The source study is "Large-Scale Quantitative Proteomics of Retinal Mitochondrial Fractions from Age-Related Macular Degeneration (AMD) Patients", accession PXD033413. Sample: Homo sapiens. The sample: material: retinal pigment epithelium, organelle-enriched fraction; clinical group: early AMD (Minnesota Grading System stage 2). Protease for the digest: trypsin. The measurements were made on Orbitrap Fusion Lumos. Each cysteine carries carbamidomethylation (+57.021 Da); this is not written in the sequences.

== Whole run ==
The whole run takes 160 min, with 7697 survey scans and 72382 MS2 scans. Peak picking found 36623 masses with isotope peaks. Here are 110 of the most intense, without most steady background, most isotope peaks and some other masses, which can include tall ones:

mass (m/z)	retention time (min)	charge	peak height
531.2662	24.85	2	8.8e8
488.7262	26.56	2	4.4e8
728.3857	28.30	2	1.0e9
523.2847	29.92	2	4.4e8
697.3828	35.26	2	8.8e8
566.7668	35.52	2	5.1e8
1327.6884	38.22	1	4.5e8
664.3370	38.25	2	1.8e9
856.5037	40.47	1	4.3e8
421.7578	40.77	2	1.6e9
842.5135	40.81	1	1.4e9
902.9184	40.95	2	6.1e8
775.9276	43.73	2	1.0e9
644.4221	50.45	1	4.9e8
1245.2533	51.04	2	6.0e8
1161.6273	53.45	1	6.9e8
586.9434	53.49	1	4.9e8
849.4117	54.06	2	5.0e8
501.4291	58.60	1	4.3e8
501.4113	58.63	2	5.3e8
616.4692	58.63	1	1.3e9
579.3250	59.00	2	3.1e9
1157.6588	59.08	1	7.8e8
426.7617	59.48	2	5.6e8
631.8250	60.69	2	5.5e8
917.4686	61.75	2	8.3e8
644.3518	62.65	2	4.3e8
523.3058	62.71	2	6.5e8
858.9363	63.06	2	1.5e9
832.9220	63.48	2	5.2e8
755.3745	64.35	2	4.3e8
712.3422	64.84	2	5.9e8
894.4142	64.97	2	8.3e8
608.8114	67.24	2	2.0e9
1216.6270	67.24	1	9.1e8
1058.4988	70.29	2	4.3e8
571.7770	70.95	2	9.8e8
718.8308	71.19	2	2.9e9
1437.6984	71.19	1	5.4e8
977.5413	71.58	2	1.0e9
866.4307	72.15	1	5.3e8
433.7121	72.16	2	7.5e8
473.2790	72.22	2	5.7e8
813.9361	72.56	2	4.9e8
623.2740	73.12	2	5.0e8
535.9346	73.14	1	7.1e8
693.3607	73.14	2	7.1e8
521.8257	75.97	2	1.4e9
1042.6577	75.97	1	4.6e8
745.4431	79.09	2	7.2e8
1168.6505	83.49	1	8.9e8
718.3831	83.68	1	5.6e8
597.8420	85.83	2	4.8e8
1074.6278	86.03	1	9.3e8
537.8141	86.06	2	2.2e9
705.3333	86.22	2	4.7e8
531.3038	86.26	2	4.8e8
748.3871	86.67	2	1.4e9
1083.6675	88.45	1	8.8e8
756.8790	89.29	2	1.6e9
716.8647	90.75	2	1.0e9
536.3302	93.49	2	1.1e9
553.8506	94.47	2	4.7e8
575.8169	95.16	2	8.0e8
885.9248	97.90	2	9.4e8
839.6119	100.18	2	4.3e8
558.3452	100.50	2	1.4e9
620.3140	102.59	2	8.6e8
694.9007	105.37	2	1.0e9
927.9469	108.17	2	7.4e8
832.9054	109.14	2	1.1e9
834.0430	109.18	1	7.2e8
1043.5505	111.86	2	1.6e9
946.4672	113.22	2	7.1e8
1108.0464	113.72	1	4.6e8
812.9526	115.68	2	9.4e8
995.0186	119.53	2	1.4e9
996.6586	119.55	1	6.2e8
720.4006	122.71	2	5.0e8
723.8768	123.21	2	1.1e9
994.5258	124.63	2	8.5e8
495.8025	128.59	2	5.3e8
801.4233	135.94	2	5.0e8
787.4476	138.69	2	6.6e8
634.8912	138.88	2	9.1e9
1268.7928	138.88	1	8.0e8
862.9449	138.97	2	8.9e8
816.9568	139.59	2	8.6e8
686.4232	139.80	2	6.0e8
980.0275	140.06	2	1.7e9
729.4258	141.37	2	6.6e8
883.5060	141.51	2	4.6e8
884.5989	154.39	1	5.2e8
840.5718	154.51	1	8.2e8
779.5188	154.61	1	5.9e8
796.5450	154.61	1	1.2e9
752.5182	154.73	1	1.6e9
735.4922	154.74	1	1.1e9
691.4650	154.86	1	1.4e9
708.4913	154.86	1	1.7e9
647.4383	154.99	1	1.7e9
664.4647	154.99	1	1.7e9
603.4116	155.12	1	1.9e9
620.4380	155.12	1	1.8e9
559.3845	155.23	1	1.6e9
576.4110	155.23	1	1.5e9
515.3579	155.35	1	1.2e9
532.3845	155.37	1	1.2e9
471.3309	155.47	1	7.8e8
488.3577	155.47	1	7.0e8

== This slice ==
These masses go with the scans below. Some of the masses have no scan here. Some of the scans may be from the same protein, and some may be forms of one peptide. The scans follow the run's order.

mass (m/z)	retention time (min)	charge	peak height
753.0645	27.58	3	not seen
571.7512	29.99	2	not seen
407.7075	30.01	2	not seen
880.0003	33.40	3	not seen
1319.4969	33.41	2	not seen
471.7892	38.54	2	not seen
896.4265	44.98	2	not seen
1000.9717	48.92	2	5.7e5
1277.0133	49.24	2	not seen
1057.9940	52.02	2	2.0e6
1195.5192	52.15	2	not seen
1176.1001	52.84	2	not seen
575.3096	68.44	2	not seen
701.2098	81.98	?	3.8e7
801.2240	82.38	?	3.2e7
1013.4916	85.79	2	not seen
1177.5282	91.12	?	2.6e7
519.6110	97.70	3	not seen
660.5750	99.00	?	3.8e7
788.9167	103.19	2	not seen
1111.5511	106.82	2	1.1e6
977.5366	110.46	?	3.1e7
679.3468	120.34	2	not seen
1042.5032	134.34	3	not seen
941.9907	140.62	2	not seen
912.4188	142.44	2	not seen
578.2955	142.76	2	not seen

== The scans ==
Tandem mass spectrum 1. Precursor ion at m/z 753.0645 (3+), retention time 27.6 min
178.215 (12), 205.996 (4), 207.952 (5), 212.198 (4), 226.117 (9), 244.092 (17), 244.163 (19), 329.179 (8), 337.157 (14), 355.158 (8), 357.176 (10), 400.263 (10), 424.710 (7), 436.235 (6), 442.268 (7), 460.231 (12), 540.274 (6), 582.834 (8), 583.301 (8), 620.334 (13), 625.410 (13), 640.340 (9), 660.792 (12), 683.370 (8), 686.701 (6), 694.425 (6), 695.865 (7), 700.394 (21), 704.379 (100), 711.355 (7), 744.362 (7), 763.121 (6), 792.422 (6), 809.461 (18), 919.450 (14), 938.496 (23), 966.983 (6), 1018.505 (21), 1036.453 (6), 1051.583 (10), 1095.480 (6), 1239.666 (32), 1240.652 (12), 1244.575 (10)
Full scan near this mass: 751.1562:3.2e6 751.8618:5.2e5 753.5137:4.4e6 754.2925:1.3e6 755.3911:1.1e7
Candidate: AQHVFQHAVPQEGKPITNQK (90%)
Ions assigned: 700.394 = y(6); 1239.666 = y(11); 620.334 = y(11)++; 686.701 = y(18)+++; 337.157 = b(3); 436.235 = b(4); 583.301 = b(5); 711.355 = b(6); 424.710 = b(7)++; 919.450 = b(8); 460.231 = b(8)++; 1018.505 = b(9); 683.370 = y(6)-NH3; 329.179 = internal ITN; 355.158 = internal PQE; 540.274 = internal PQEGK

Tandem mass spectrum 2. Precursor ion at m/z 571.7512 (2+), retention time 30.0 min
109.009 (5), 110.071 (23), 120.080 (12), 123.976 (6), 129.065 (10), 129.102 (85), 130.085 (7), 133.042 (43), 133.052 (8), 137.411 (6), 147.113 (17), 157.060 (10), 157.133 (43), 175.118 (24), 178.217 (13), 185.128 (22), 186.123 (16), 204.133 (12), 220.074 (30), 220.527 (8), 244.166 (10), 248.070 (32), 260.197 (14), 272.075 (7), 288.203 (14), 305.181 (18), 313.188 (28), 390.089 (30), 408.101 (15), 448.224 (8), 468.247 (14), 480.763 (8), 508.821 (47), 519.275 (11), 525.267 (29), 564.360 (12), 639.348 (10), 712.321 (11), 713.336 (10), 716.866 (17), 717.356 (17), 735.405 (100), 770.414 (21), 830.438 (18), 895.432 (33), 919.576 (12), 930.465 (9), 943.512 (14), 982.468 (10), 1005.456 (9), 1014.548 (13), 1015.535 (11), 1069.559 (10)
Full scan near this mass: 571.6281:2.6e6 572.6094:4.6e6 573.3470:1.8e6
Candidate: CSCPLGYTGK (99%)
Ions assigned: 147.113 = y(1); 204.133 = y(2); 305.181 = y(3); 468.247 = y(4); 525.267 = y(5); 735.405 = y(7); 895.432 = y(8); 448.224 = y(8)++; 982.468 = y(9); 248.070 = b(2); 408.101 = b(3); 129.102 = y(1)-H2O; 130.085 = y(1)-NH3; 186.123 = y(2)-H2O; 390.089 = b(3)-H2O; 133.042 = a(1); 220.074 = a(2)

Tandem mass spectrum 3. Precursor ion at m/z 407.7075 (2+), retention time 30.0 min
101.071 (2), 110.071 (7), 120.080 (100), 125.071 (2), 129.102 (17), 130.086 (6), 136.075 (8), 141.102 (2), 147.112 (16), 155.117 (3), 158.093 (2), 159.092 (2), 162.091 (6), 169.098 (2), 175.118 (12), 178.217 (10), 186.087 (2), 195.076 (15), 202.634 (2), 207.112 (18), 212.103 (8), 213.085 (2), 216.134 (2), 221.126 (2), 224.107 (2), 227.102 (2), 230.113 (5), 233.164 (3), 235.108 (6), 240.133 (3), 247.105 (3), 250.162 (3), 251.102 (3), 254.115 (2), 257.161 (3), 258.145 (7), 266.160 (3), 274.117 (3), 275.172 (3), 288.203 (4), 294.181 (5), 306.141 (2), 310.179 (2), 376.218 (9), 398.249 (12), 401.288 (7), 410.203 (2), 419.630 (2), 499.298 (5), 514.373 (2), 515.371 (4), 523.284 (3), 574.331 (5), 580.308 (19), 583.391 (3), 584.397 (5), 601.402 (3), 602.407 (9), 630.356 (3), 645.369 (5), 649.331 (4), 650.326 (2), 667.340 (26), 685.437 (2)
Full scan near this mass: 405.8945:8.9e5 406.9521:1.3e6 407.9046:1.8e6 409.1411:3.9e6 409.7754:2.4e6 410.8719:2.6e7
Candidate: FSGFTQK (99%)
Ions assigned: 147.112 = y(1); 275.172 = y(2); 376.218 = y(3); 523.284 = y(4); 580.308 = y(5); 667.340 = y(6); 235.108 = b(2); 129.102 = y(1)-H2O; 130.086 = y(1)-NH3; 257.161 = y(2)-H2O; 258.145 = y(2)-NH3; 649.331 = y(6)-H2O; 274.117 = b(3)-H2O; 207.112 = a(2); 212.103 = internal TQ-H2O; 230.113 = internal TQ; 101.071 = imm(Q); 120.080 = imm(F)

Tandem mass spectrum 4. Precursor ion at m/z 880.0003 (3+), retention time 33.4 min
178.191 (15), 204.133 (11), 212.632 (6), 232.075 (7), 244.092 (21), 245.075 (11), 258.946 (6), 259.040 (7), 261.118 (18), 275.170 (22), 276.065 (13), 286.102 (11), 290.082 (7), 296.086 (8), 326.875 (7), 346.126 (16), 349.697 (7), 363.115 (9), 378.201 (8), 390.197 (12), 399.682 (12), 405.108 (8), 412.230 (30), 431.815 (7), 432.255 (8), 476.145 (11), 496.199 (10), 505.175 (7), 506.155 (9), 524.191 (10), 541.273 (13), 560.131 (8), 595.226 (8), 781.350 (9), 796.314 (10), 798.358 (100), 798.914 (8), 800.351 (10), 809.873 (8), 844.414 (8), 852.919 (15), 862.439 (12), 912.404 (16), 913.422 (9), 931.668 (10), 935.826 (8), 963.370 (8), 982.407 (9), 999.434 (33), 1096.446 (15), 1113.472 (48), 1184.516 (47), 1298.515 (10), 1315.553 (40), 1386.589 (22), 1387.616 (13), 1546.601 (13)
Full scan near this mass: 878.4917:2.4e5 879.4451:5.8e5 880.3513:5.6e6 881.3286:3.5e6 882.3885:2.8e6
Candidate: GADCTEDVDECAMANSNPCEHAGK (99%)
Ions assigned: 204.133 = y(2); 275.170 = y(3); 412.230 = y(4); 541.273 = y(5); 798.358 = y(7); 399.682 = y(7)++; 912.404 = y(8); 999.434 = y(9); 1113.472 = y(10); 1184.516 = y(11); 1315.553 = y(12); 1386.589 = y(13); 1546.601 = y(14); 244.092 = b(3); 505.175 = b(5); 982.407 = y(9)-NH3; 1096.446 = y(10)-NH3; 1298.515 = y(12)-NH3; 232.075 = internal CA; 245.075 = internal ED; 276.065 = internal DC; 290.082 = internal EC; 346.126 = internal TED; 363.115 = internal CAM; 405.108 = internal DEC; 476.145 = internal DECA; 506.155 = internal DCTE; 524.191 = internal PCEH; 595.226 = internal PCEHA

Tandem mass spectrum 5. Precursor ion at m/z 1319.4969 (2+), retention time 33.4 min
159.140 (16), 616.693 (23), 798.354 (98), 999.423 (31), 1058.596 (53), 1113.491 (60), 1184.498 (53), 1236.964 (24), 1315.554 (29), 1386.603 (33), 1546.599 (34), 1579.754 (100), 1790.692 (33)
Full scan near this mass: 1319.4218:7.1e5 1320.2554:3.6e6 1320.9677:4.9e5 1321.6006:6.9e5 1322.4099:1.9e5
Same neutral mass as scan 4, in a different charge state and at about the same time. Shared peaks include that scan's y(7), y(9), y(10), y(11), y(12), y(13) and y(14).
Candidate: GADCTEDVDECAMANSNPCEHAGK (90%)
Ions assigned: 798.354 = y(7); 999.423 = y(9); 1113.491 = y(10); 1184.498 = y(11); 1315.554 = y(12); 1386.603 = y(13); 1546.599 = y(14); 1790.692 = y(16)

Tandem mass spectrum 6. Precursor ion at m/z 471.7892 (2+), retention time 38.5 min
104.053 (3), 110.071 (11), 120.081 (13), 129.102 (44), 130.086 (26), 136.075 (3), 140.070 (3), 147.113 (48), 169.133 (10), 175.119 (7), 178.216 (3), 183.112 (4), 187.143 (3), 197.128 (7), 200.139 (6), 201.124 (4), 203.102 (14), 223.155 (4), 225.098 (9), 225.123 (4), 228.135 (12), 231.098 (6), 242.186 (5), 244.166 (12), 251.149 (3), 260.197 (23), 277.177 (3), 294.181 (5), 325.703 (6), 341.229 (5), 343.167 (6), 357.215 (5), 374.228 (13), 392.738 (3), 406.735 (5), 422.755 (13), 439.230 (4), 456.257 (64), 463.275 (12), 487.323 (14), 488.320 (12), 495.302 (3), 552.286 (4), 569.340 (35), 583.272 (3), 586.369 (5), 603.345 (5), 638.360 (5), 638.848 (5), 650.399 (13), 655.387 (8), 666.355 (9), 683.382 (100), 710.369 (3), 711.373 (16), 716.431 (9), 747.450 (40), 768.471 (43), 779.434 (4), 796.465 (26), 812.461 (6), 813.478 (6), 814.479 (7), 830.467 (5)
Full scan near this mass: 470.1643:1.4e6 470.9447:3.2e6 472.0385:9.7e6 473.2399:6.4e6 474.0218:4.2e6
Candidate: RALDLNLK (99%)
Ions assigned: 147.113 = y(1); 260.197 = y(2); 487.323 = y(4); 244.166 = y(4)++; 341.229 = b(3); 456.257 = b(4); 569.340 = b(5); 683.382 = b(6); 796.465 = b(7); 129.102 = y(1)-H2O; 130.086 = y(1)-NH3; 242.186 = y(2)-H2O; 357.215 = y(3)-NH3; 439.230 = b(4)-NH3; 666.355 = b(6)-NH3; 779.434 = b(7)-NH3; 655.387 = a(6); 768.471 = a(7); 463.275 = p-NH3++; 200.139 = internal LN-CO; 228.135 = internal LN

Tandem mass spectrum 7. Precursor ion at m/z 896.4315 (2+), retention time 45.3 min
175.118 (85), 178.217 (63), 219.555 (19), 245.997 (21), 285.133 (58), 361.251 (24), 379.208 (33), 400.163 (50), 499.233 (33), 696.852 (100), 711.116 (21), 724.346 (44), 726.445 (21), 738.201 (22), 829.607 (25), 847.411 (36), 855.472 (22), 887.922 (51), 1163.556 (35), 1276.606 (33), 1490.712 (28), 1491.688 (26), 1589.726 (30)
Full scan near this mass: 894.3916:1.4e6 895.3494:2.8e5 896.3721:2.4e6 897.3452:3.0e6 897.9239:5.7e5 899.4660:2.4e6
Candidate: FHDVLGNERPSAYMR (90%)
Ions assigned: 175.118 = y(1); 724.346 = y(6); 696.852 = y(12)++; 285.133 = b(2); 400.163 = b(3); 499.233 = b(4); 1276.606 = y(11)-NH3; 1490.712 = y(13)-NH3; 887.922 = p-NH3++

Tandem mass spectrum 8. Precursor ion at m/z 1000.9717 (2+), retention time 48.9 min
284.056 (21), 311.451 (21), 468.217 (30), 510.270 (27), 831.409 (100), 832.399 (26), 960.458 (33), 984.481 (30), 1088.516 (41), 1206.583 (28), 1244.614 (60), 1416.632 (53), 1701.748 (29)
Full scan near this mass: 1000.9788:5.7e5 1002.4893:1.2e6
Candidate: VASGGGGVGDGVQEPTTGNWR (90%)
Ions assigned: 831.409 = y(7); 960.458 = y(8); 1088.516 = y(9); 1244.614 = y(11); 1416.632 = y(13); 468.217 = b(7)-H2O

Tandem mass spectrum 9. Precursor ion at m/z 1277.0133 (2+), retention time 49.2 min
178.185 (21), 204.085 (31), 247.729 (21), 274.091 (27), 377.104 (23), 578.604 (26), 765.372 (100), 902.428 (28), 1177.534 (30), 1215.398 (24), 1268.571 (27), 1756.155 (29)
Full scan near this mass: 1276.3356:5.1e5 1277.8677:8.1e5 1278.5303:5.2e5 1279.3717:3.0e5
Candidate: CASGFTGEDCQYSTSHPCFVSR (60%); anything else (40%)
Ions assigned: 765.372 = y(6); 902.428 = y(7); 1177.534 = y(10)

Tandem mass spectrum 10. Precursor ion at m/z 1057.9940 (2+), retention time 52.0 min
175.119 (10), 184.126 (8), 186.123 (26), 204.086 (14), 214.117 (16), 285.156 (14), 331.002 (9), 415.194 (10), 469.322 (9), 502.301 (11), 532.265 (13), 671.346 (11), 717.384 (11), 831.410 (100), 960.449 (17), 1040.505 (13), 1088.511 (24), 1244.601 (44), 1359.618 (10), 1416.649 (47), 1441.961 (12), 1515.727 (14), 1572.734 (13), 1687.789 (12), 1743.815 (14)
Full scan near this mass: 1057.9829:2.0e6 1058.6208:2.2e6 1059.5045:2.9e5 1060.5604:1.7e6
Against scan 8, the neutral mass is about 114.04 Da heavier. The peaks in common include that scan's y(7), y(8), y(9), y(11) and y(13).
Candidate: NVASGGGGVGDGVQEPTTGNWR (99%)
Ions assigned: 175.119 = y(1); 532.265 = y(4); 831.410 = y(7); 960.449 = y(8); 1088.511 = y(9); 1244.601 = y(11); 1359.618 = y(12); 1416.649 = y(13); 1515.727 = y(14); 1572.734 = y(15); 1743.815 = y(18); 214.117 = b(2); 285.156 = b(3); 186.123 = a(2)

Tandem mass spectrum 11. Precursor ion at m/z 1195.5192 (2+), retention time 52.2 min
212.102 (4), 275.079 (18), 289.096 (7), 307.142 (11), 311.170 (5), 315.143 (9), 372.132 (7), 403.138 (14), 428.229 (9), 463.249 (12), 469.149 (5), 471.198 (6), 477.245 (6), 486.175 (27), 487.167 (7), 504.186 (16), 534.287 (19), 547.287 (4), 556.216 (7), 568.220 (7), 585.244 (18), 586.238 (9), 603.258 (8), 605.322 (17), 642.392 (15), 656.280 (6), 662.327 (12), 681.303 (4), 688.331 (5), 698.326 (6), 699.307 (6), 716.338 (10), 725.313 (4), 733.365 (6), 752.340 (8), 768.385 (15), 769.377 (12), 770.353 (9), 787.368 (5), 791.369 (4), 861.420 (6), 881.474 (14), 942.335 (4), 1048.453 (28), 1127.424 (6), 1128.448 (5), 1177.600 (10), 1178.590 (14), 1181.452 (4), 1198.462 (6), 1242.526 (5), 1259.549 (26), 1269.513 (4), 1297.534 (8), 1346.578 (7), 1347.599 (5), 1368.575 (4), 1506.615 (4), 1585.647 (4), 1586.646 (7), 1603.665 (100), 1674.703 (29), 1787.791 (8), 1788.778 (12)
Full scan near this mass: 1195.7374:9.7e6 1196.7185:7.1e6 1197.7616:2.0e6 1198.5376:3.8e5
Candidate: NCQTVLAPCSPNPCENAAVCK (99%)
Ions assigned: 307.142 = y(2); 477.245 = y(4); 662.327 = y(6); 791.369 = y(7); 1048.453 = y(9); 1259.549 = y(11); 1346.578 = y(12); 1506.615 = y(13); 1603.665 = y(14); 1674.703 = y(15); 1787.791 = y(16); 275.079 = b(2); 403.138 = b(3); 504.186 = b(4); 603.258 = b(5); 716.338 = b(6); 787.368 = b(7); 1242.526 = y(11)-NH3; 1585.647 = y(14)-H2O; 1586.646 = y(14)-NH3; 486.175 = b(4)-H2O; 585.244 = b(5)-H2O; 698.326 = b(6)-H2O; 699.307 = b(6)-NH3; 770.353 = b(7)-NH3; 212.102 = internal PN; 289.096 = internal CQ; 372.132 = internal NPC; 556.216 = internal PCSPN

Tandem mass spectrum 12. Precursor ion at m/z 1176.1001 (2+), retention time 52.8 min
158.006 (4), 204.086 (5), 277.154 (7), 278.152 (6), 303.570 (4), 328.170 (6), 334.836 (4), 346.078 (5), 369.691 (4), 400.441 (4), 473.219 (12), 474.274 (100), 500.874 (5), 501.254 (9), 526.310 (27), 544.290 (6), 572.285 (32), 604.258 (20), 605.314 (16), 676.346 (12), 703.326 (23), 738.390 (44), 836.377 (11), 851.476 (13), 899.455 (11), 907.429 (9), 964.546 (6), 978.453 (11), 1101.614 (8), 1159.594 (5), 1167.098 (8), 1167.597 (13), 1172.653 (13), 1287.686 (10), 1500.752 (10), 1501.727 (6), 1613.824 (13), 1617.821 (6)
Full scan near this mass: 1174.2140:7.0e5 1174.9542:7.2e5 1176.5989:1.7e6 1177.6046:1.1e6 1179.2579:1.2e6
Candidate: LYISQESDKDAHLIPDHTIR (90%)
Ions assigned: 526.310 = y(4); 738.390 = y(6); 851.476 = y(7); 964.546 = y(8); 1101.614 = y(9); 1172.653 = y(10); 1287.686 = y(11); 1617.821 = y(14); 277.154 = b(2); 1500.752 = b(13); 1613.824 = b(14); 1167.098 = p-H2O++; 1167.597 = p-NH3++

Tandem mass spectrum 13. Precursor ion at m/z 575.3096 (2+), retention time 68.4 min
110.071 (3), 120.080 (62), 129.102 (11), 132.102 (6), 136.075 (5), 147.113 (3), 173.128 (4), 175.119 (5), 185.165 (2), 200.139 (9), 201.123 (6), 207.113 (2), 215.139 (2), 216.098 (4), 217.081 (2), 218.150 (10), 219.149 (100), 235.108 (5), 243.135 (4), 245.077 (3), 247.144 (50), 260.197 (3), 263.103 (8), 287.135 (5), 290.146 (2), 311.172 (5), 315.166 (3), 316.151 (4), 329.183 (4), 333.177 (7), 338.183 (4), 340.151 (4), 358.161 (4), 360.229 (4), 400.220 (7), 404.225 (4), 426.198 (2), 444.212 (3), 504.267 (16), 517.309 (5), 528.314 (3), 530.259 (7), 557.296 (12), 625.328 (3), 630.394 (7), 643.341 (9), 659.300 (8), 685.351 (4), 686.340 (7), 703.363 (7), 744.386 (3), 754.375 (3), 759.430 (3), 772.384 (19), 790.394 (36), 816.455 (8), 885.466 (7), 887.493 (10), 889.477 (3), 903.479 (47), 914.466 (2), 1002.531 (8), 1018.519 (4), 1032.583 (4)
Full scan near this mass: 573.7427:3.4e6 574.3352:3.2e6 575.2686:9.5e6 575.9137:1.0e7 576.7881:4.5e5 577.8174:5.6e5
Candidate: FVLSQAKDEL (99%)
Ions assigned: 132.102 = y(1); 504.267 = y(4); 703.363 = y(6); 790.394 = y(7); 903.479 = y(8); 247.144 = b(2); 360.229 = b(3); 889.477 = b(8); 1018.519 = b(9); 243.135 = y(2)-H2O; 358.161 = y(3)-H2O; 557.296 = y(5)-H2O; 685.351 = y(6)-H2O; 686.340 = y(6)-NH3; 772.384 = y(7)-H2O; 885.466 = y(8)-H2O; 219.149 = a(2); 173.128 = internal LS-CO; 200.139 = internal AK; 201.123 = internal LS; 216.098 = internal SQ; 217.081 = internal DE-CO; 245.077 = internal DE; 287.135 = internal SQA; 311.172 = internal LSQ-H2O; 315.166 = internal AKD; 329.183 = internal LSQ; 400.220 = internal LSQA; 444.212 = internal AKDE; 120.080 = imm(F)
Further peaks fit a co-eluting peptide: FDAGELITQR (2+), giving 175.119 = y(1); 263.103 = b(2); 404.225 = y(3); 517.309 = y(4); 630.394 = y(5); 816.455 = y(7); 887.493 = y(8)

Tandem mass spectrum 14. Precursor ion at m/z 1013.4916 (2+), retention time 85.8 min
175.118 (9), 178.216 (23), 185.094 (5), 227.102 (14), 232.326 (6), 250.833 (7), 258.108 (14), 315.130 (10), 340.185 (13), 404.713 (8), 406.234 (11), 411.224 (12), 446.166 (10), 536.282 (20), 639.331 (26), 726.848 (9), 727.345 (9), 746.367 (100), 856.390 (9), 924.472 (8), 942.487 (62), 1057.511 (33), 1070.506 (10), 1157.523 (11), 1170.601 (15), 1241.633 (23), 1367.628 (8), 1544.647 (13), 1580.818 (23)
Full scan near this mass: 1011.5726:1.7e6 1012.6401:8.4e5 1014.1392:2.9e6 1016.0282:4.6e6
Candidate: MGGEAPELALDPVPQDASTK (90%)
Ions assigned: 406.234 = y(4); 746.367 = y(7); 942.487 = y(9); 1057.511 = y(10); 1170.601 = y(11); 1241.633 = y(12); 1580.818 = y(15); 446.166 = b(5); 856.390 = b(9); 924.472 = y(9)-H2O; 227.102 = internal PE; 258.108 = internal GEA; 315.130 = internal QDA; 340.185 = internal PEL; 411.224 = internal APEL; 639.331 = internal PELALD

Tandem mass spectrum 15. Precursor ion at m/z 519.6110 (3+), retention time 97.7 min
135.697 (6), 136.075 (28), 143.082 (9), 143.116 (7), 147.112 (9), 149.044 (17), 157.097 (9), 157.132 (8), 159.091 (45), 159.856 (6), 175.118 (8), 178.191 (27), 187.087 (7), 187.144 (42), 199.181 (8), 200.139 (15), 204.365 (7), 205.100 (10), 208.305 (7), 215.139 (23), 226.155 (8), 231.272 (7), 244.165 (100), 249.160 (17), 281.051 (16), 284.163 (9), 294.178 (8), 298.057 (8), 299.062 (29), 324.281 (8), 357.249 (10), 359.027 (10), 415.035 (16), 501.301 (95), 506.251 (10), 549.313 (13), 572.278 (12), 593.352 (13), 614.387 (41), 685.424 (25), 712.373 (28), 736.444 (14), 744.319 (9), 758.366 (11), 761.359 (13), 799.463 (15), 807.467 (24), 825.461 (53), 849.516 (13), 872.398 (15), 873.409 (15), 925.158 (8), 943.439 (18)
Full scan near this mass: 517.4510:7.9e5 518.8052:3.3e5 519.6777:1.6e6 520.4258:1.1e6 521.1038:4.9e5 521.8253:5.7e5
Candidate: AKWDAWNALGSLPK (99%)
Ions assigned: 147.112 = y(1); 244.165 = y(2); 357.249 = y(3); 501.301 = y(5); 614.387 = y(6); 685.424 = y(7); 799.463 = y(8); 200.139 = b(2); 572.278 = b(5); 758.366 = b(6); 872.398 = b(7); 943.439 = b(8); 226.155 = y(2)-H2O; 159.091 = imm(W); 873.409 = b(7) M+1

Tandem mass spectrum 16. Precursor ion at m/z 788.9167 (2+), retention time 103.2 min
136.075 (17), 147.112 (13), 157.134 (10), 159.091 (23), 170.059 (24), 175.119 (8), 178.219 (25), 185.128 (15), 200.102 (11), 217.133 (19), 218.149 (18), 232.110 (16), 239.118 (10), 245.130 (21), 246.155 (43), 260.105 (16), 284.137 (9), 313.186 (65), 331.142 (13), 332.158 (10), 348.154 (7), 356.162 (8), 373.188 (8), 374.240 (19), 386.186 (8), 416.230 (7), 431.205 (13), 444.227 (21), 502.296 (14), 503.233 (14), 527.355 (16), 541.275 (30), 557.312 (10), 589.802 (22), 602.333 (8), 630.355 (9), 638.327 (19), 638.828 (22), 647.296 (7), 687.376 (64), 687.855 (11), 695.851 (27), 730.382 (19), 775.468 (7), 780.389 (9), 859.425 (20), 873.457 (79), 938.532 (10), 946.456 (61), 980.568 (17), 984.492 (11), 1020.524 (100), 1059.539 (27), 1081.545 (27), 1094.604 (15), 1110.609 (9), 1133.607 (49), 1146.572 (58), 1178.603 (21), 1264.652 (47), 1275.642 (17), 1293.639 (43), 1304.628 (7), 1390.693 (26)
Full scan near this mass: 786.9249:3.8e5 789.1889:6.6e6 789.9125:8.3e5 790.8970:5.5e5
Candidate: LAQMLFWGQQGVAK (99%)
Ions assigned: 147.112 = y(1); 218.149 = y(2); 374.240 = y(4); 502.296 = y(5); 630.355 = y(6); 687.376 = y(7); 873.457 = y(8); 1020.524 = y(9); 1133.607 = y(10); 1264.652 = y(11); 185.128 = b(2); 313.186 = b(3); 444.227 = b(4); 557.312 = b(5); 157.134 = a(2); 416.230 = a(4); 331.142 = internal AQM; 373.188 = internal QML; 159.091 = imm(W)
Further peaks fit a co-eluting peptide: WPFSLSEQQLDAR (2+), giving 175.119 = y(1); 246.155 = y(2); 284.137 = b(2); 431.205 = b(3); 730.382 = y(6); 859.425 = y(7); 946.456 = y(8); 1059.539 = y(9); 1146.572 = y(10); 1293.639 = y(11); 1390.693 = y(12)

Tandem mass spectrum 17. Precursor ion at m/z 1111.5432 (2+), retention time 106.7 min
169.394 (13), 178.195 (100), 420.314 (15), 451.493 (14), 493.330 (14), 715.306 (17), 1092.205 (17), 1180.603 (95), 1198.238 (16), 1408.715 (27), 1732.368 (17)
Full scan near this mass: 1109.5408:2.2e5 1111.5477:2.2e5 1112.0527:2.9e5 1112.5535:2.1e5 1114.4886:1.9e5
Candidate: VDGAEWGVDLPSVEAQLGSHR (60%); anything else (40%)
Ions assigned: 1180.603 = y(11); 1408.715 = y(13); 715.306 = b(7)

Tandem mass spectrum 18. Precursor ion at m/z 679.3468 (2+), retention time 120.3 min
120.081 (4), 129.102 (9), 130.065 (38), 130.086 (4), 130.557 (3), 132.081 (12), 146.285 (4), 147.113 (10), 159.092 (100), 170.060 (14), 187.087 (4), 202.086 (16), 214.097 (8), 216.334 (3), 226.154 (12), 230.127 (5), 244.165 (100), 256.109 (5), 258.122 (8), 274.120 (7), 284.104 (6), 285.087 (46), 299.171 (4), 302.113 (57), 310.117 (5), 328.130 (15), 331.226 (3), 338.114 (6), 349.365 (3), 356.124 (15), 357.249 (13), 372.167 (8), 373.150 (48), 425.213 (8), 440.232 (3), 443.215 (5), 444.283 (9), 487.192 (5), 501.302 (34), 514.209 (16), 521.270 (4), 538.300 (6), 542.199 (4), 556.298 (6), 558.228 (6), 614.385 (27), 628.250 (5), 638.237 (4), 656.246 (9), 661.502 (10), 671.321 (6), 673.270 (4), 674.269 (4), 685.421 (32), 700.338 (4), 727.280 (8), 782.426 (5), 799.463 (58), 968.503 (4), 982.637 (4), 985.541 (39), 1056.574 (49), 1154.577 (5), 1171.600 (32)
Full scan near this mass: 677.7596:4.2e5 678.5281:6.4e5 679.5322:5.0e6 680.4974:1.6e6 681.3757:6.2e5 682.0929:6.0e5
Relative to scan 15, this peptide measures about 199.13 Da lighter. The peaks in common include scan 15's y(1), y(2), y(3), y(5), y(6), y(7) and y(8). Moved by the same mass: that scan's b(5) to 373.150 (b(3) here), b(7) to 673.270 (b(5) here).
Candidate: WDAWNALGSLPK (99%)
Ions assigned: 147.113 = y(1); 244.165 = y(2); 357.249 = y(3); 444.283 = y(4); 501.302 = y(5); 614.385 = y(6); 685.421 = y(7); 799.463 = y(8); 985.541 = y(9); 1056.574 = y(10); 1171.600 = y(11); 302.113 = b(2); 373.150 = b(3); 673.270 = b(5); 129.102 = y(1)-H2O; 130.086 = y(1)-NH3; 226.154 = y(2)-H2O; 1154.577 = y(11)-NH3; 284.104 = b(2)-H2O; 656.246 = b(5)-NH3; 727.280 = b(6)-NH3; 274.120 = a(2); 230.127 = internal AW-CO; 258.122 = internal AW; 299.171 = internal NAL; 372.167 = internal AWN; 487.192 = internal DAWN; 159.092 = imm(W)

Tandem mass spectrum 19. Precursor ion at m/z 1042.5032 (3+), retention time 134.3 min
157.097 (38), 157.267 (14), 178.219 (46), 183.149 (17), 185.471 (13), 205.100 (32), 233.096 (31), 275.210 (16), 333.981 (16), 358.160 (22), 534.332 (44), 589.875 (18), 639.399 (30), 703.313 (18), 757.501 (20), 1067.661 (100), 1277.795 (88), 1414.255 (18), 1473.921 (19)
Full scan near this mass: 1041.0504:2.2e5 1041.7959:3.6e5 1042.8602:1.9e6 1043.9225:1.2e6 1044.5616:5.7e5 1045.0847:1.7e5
Candidate: TMLEDLGMDDEGDDDPVPLPNVNAAILKK (60%); anything else (40%)
Ions assigned: 275.210 = y(2); 757.501 = y(7); 1067.661 = y(10); 534.332 = y(10)++; 1277.795 = y(12); 639.399 = y(12)++; 1473.921 = y(14); 233.096 = b(2); 205.100 = a(2); 358.160 = internal LED

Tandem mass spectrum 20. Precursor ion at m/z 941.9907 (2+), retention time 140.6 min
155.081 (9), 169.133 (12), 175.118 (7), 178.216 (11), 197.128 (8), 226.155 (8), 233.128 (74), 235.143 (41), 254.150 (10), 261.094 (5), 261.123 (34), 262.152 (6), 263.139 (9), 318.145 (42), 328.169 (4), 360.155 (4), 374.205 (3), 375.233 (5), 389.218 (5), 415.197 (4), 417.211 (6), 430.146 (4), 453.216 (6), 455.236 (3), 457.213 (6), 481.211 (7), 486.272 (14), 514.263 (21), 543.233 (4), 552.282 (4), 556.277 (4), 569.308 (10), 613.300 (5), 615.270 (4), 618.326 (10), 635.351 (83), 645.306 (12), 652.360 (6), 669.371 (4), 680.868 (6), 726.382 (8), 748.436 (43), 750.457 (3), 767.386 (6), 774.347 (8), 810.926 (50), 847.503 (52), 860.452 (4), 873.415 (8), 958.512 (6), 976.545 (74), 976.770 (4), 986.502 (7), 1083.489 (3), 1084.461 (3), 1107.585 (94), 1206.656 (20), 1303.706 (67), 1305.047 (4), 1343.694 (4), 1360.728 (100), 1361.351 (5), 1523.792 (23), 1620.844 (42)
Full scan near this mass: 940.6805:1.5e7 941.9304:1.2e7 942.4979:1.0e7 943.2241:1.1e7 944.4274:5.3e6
Candidate: YVPYGPVMEVLPYLSR (99%)
Ions assigned: 175.118 = y(1); 262.152 = y(2); 375.233 = y(3); 635.351 = y(5); 748.436 = y(6); 847.503 = y(7); 976.545 = y(8); 1107.585 = y(9); 1206.656 = y(10); 1303.706 = y(11); 652.360 = y(11)++; 1360.728 = y(12); 680.868 = y(12)++; 1523.792 = y(13); 1620.844 = y(14); 810.926 = y(14)++; 860.452 = y(15)++; 263.139 = b(2); 618.326 = y(5)-NH3; 1343.694 = y(12)-NH3; 235.143 = a(2); 155.081 = internal GP; 169.133 = internal VP-CO; 197.128 = internal VP; 233.128 = internal PY-CO; 254.150 = internal GPV; 261.123 = internal PY; 318.145 = internal PYG; 328.169 = internal PVM; 374.205 = internal LPY; 415.197 = internal PYGP; 417.211 = internal VPYG; 457.213 = internal PVME; 514.263 = internal PYGPV; 556.277 = internal PVMEV; 645.306 = internal PYGPVM

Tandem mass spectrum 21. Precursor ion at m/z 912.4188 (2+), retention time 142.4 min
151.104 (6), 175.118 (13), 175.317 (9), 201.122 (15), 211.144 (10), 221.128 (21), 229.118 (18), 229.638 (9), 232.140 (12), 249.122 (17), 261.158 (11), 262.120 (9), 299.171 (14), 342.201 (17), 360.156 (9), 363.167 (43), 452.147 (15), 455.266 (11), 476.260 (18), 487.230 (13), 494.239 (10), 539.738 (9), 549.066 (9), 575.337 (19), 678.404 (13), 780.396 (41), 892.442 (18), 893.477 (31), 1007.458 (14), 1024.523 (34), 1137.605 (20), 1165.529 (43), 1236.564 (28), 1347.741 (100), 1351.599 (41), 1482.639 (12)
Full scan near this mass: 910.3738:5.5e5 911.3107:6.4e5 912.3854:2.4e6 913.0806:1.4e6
Candidate: LDLMDAGTDAMDVLMGR (99%)
Ions assigned: 175.118 = y(1); 232.140 = y(2); 476.260 = y(4); 575.337 = y(5); 892.442 = y(8); 1007.458 = y(9); 1165.529 = y(11); 1236.564 = y(12); 1351.599 = y(13); 1482.639 = y(14); 229.118 = b(2); 342.201 = b(3); 201.122 = a(2); 360.156 = internal DLM
Further peaks fit a co-eluting peptide: TFNLPLLMLGGGGYTIR (2+), giving 249.122 = b(2); 363.167 = b(3); 780.396 = y(8); 893.477 = y(9); 1024.523 = y(10); 1137.605 = y(11); 1347.741 = y(13)

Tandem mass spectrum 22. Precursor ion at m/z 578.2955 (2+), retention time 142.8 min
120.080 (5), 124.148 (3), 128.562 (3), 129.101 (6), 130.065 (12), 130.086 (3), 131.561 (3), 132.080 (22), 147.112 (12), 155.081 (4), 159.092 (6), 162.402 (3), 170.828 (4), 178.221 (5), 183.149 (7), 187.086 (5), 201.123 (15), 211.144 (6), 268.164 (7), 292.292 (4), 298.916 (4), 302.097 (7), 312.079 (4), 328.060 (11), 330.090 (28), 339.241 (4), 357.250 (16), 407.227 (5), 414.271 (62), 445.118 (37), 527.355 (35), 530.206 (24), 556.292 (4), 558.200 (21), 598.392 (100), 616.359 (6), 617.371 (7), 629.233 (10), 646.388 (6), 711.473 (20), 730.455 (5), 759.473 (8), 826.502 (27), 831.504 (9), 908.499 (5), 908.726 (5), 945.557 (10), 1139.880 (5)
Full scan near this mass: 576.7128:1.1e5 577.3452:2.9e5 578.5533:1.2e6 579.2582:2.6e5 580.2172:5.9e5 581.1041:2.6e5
Candidate: FCSYIQPLK (85%); anything else (15%)
Ions assigned: 147.112 = y(1); 357.250 = y(3); 598.392 = y(5); 558.200 = b(4); 129.101 = y(1)-H2O; 130.086 = y(1)-NH3; 339.241 = y(3)-H2O; 530.206 = a(4); 120.080 = imm(F)

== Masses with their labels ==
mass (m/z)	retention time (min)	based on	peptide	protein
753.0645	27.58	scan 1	AQHVFQHAVPQEGKPITNQK	BLMH
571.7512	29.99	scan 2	CSCPLGYTGK	NOTCH2
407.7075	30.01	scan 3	FSGFTQK	COX7A2L
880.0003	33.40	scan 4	GADCTEDVDECAMANSNPCEHAGK	NOTCH2
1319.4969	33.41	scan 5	GADCTEDVDECAMANSNPCEHAGK	NOTCH2
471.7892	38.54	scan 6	RALDLNLK	UQCRB
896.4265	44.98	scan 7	FHDVLGNERPSAYMR	GPNMB
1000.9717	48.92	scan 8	VASGGGGVGDGVQEPTTGNWR	DNM1L
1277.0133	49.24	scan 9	CASGFTGEDCQYSTSHPCFVSR (uncertain)	NOTCH2 (or a close relative), if the peptide is right
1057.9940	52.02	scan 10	NVASGGGGVGDGVQEPTTGNWR	DNM1L
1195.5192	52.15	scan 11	NCQTVLAPCSPNPCENAAVCK	NOTCH2
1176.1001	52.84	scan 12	LYISQESDKDAHLIPDHTIR	PI4KA
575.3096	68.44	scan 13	FVLSQAKDEL	TXNDC5
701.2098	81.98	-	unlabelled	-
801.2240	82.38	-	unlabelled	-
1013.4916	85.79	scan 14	MGGEAPELALDPVPQDASTK	BAX
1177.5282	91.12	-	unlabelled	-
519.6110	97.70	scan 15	AKWDAWNALGSLPK	ECI2
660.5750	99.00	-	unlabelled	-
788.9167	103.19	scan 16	LAQMLFWGQQGVAK	SEL1L3
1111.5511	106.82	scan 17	VDGAEWGVDLPSVEAQLGSHR (uncertain)	PLEC, if the peptide is right
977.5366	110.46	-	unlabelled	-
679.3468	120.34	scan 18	WDAWNALGSLPK	ECI2
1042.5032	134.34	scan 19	TMLEDLGMDDEGDDDPVPLPNVNAAILKK (uncertain)	SKP1, if the peptide is right
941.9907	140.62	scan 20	YVPYGPVMEVLPYLSR	PRODH
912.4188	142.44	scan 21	LDLMDAGTDAMDVLMGR	DNM1L
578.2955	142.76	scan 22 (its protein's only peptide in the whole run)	FCSYIQPLK	TRIM75 (rests on one peptide)

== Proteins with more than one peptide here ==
- Scans 2, 4, 5 and 11: 3 peptides of Neurogenic locus notch homolog protein 2 (NOTCH2, Q04721). These scans cover residues 409-432, 829-849 and 1049-1058 of its 2471 residues. Scan 9 may belong here too.
- Scans 8, 10 and 21: 3 peptides of Dynamin-1-like protein (DNM1L, O00429). These scans cover residues 217-233 and 569-590 of its 736 residues.
- Scans 15 and 18: 2 peptides of Enoyl-CoA delta isomerase 2 (ECI2, O75521). These scans cover residues 91-104 of its 394 residues.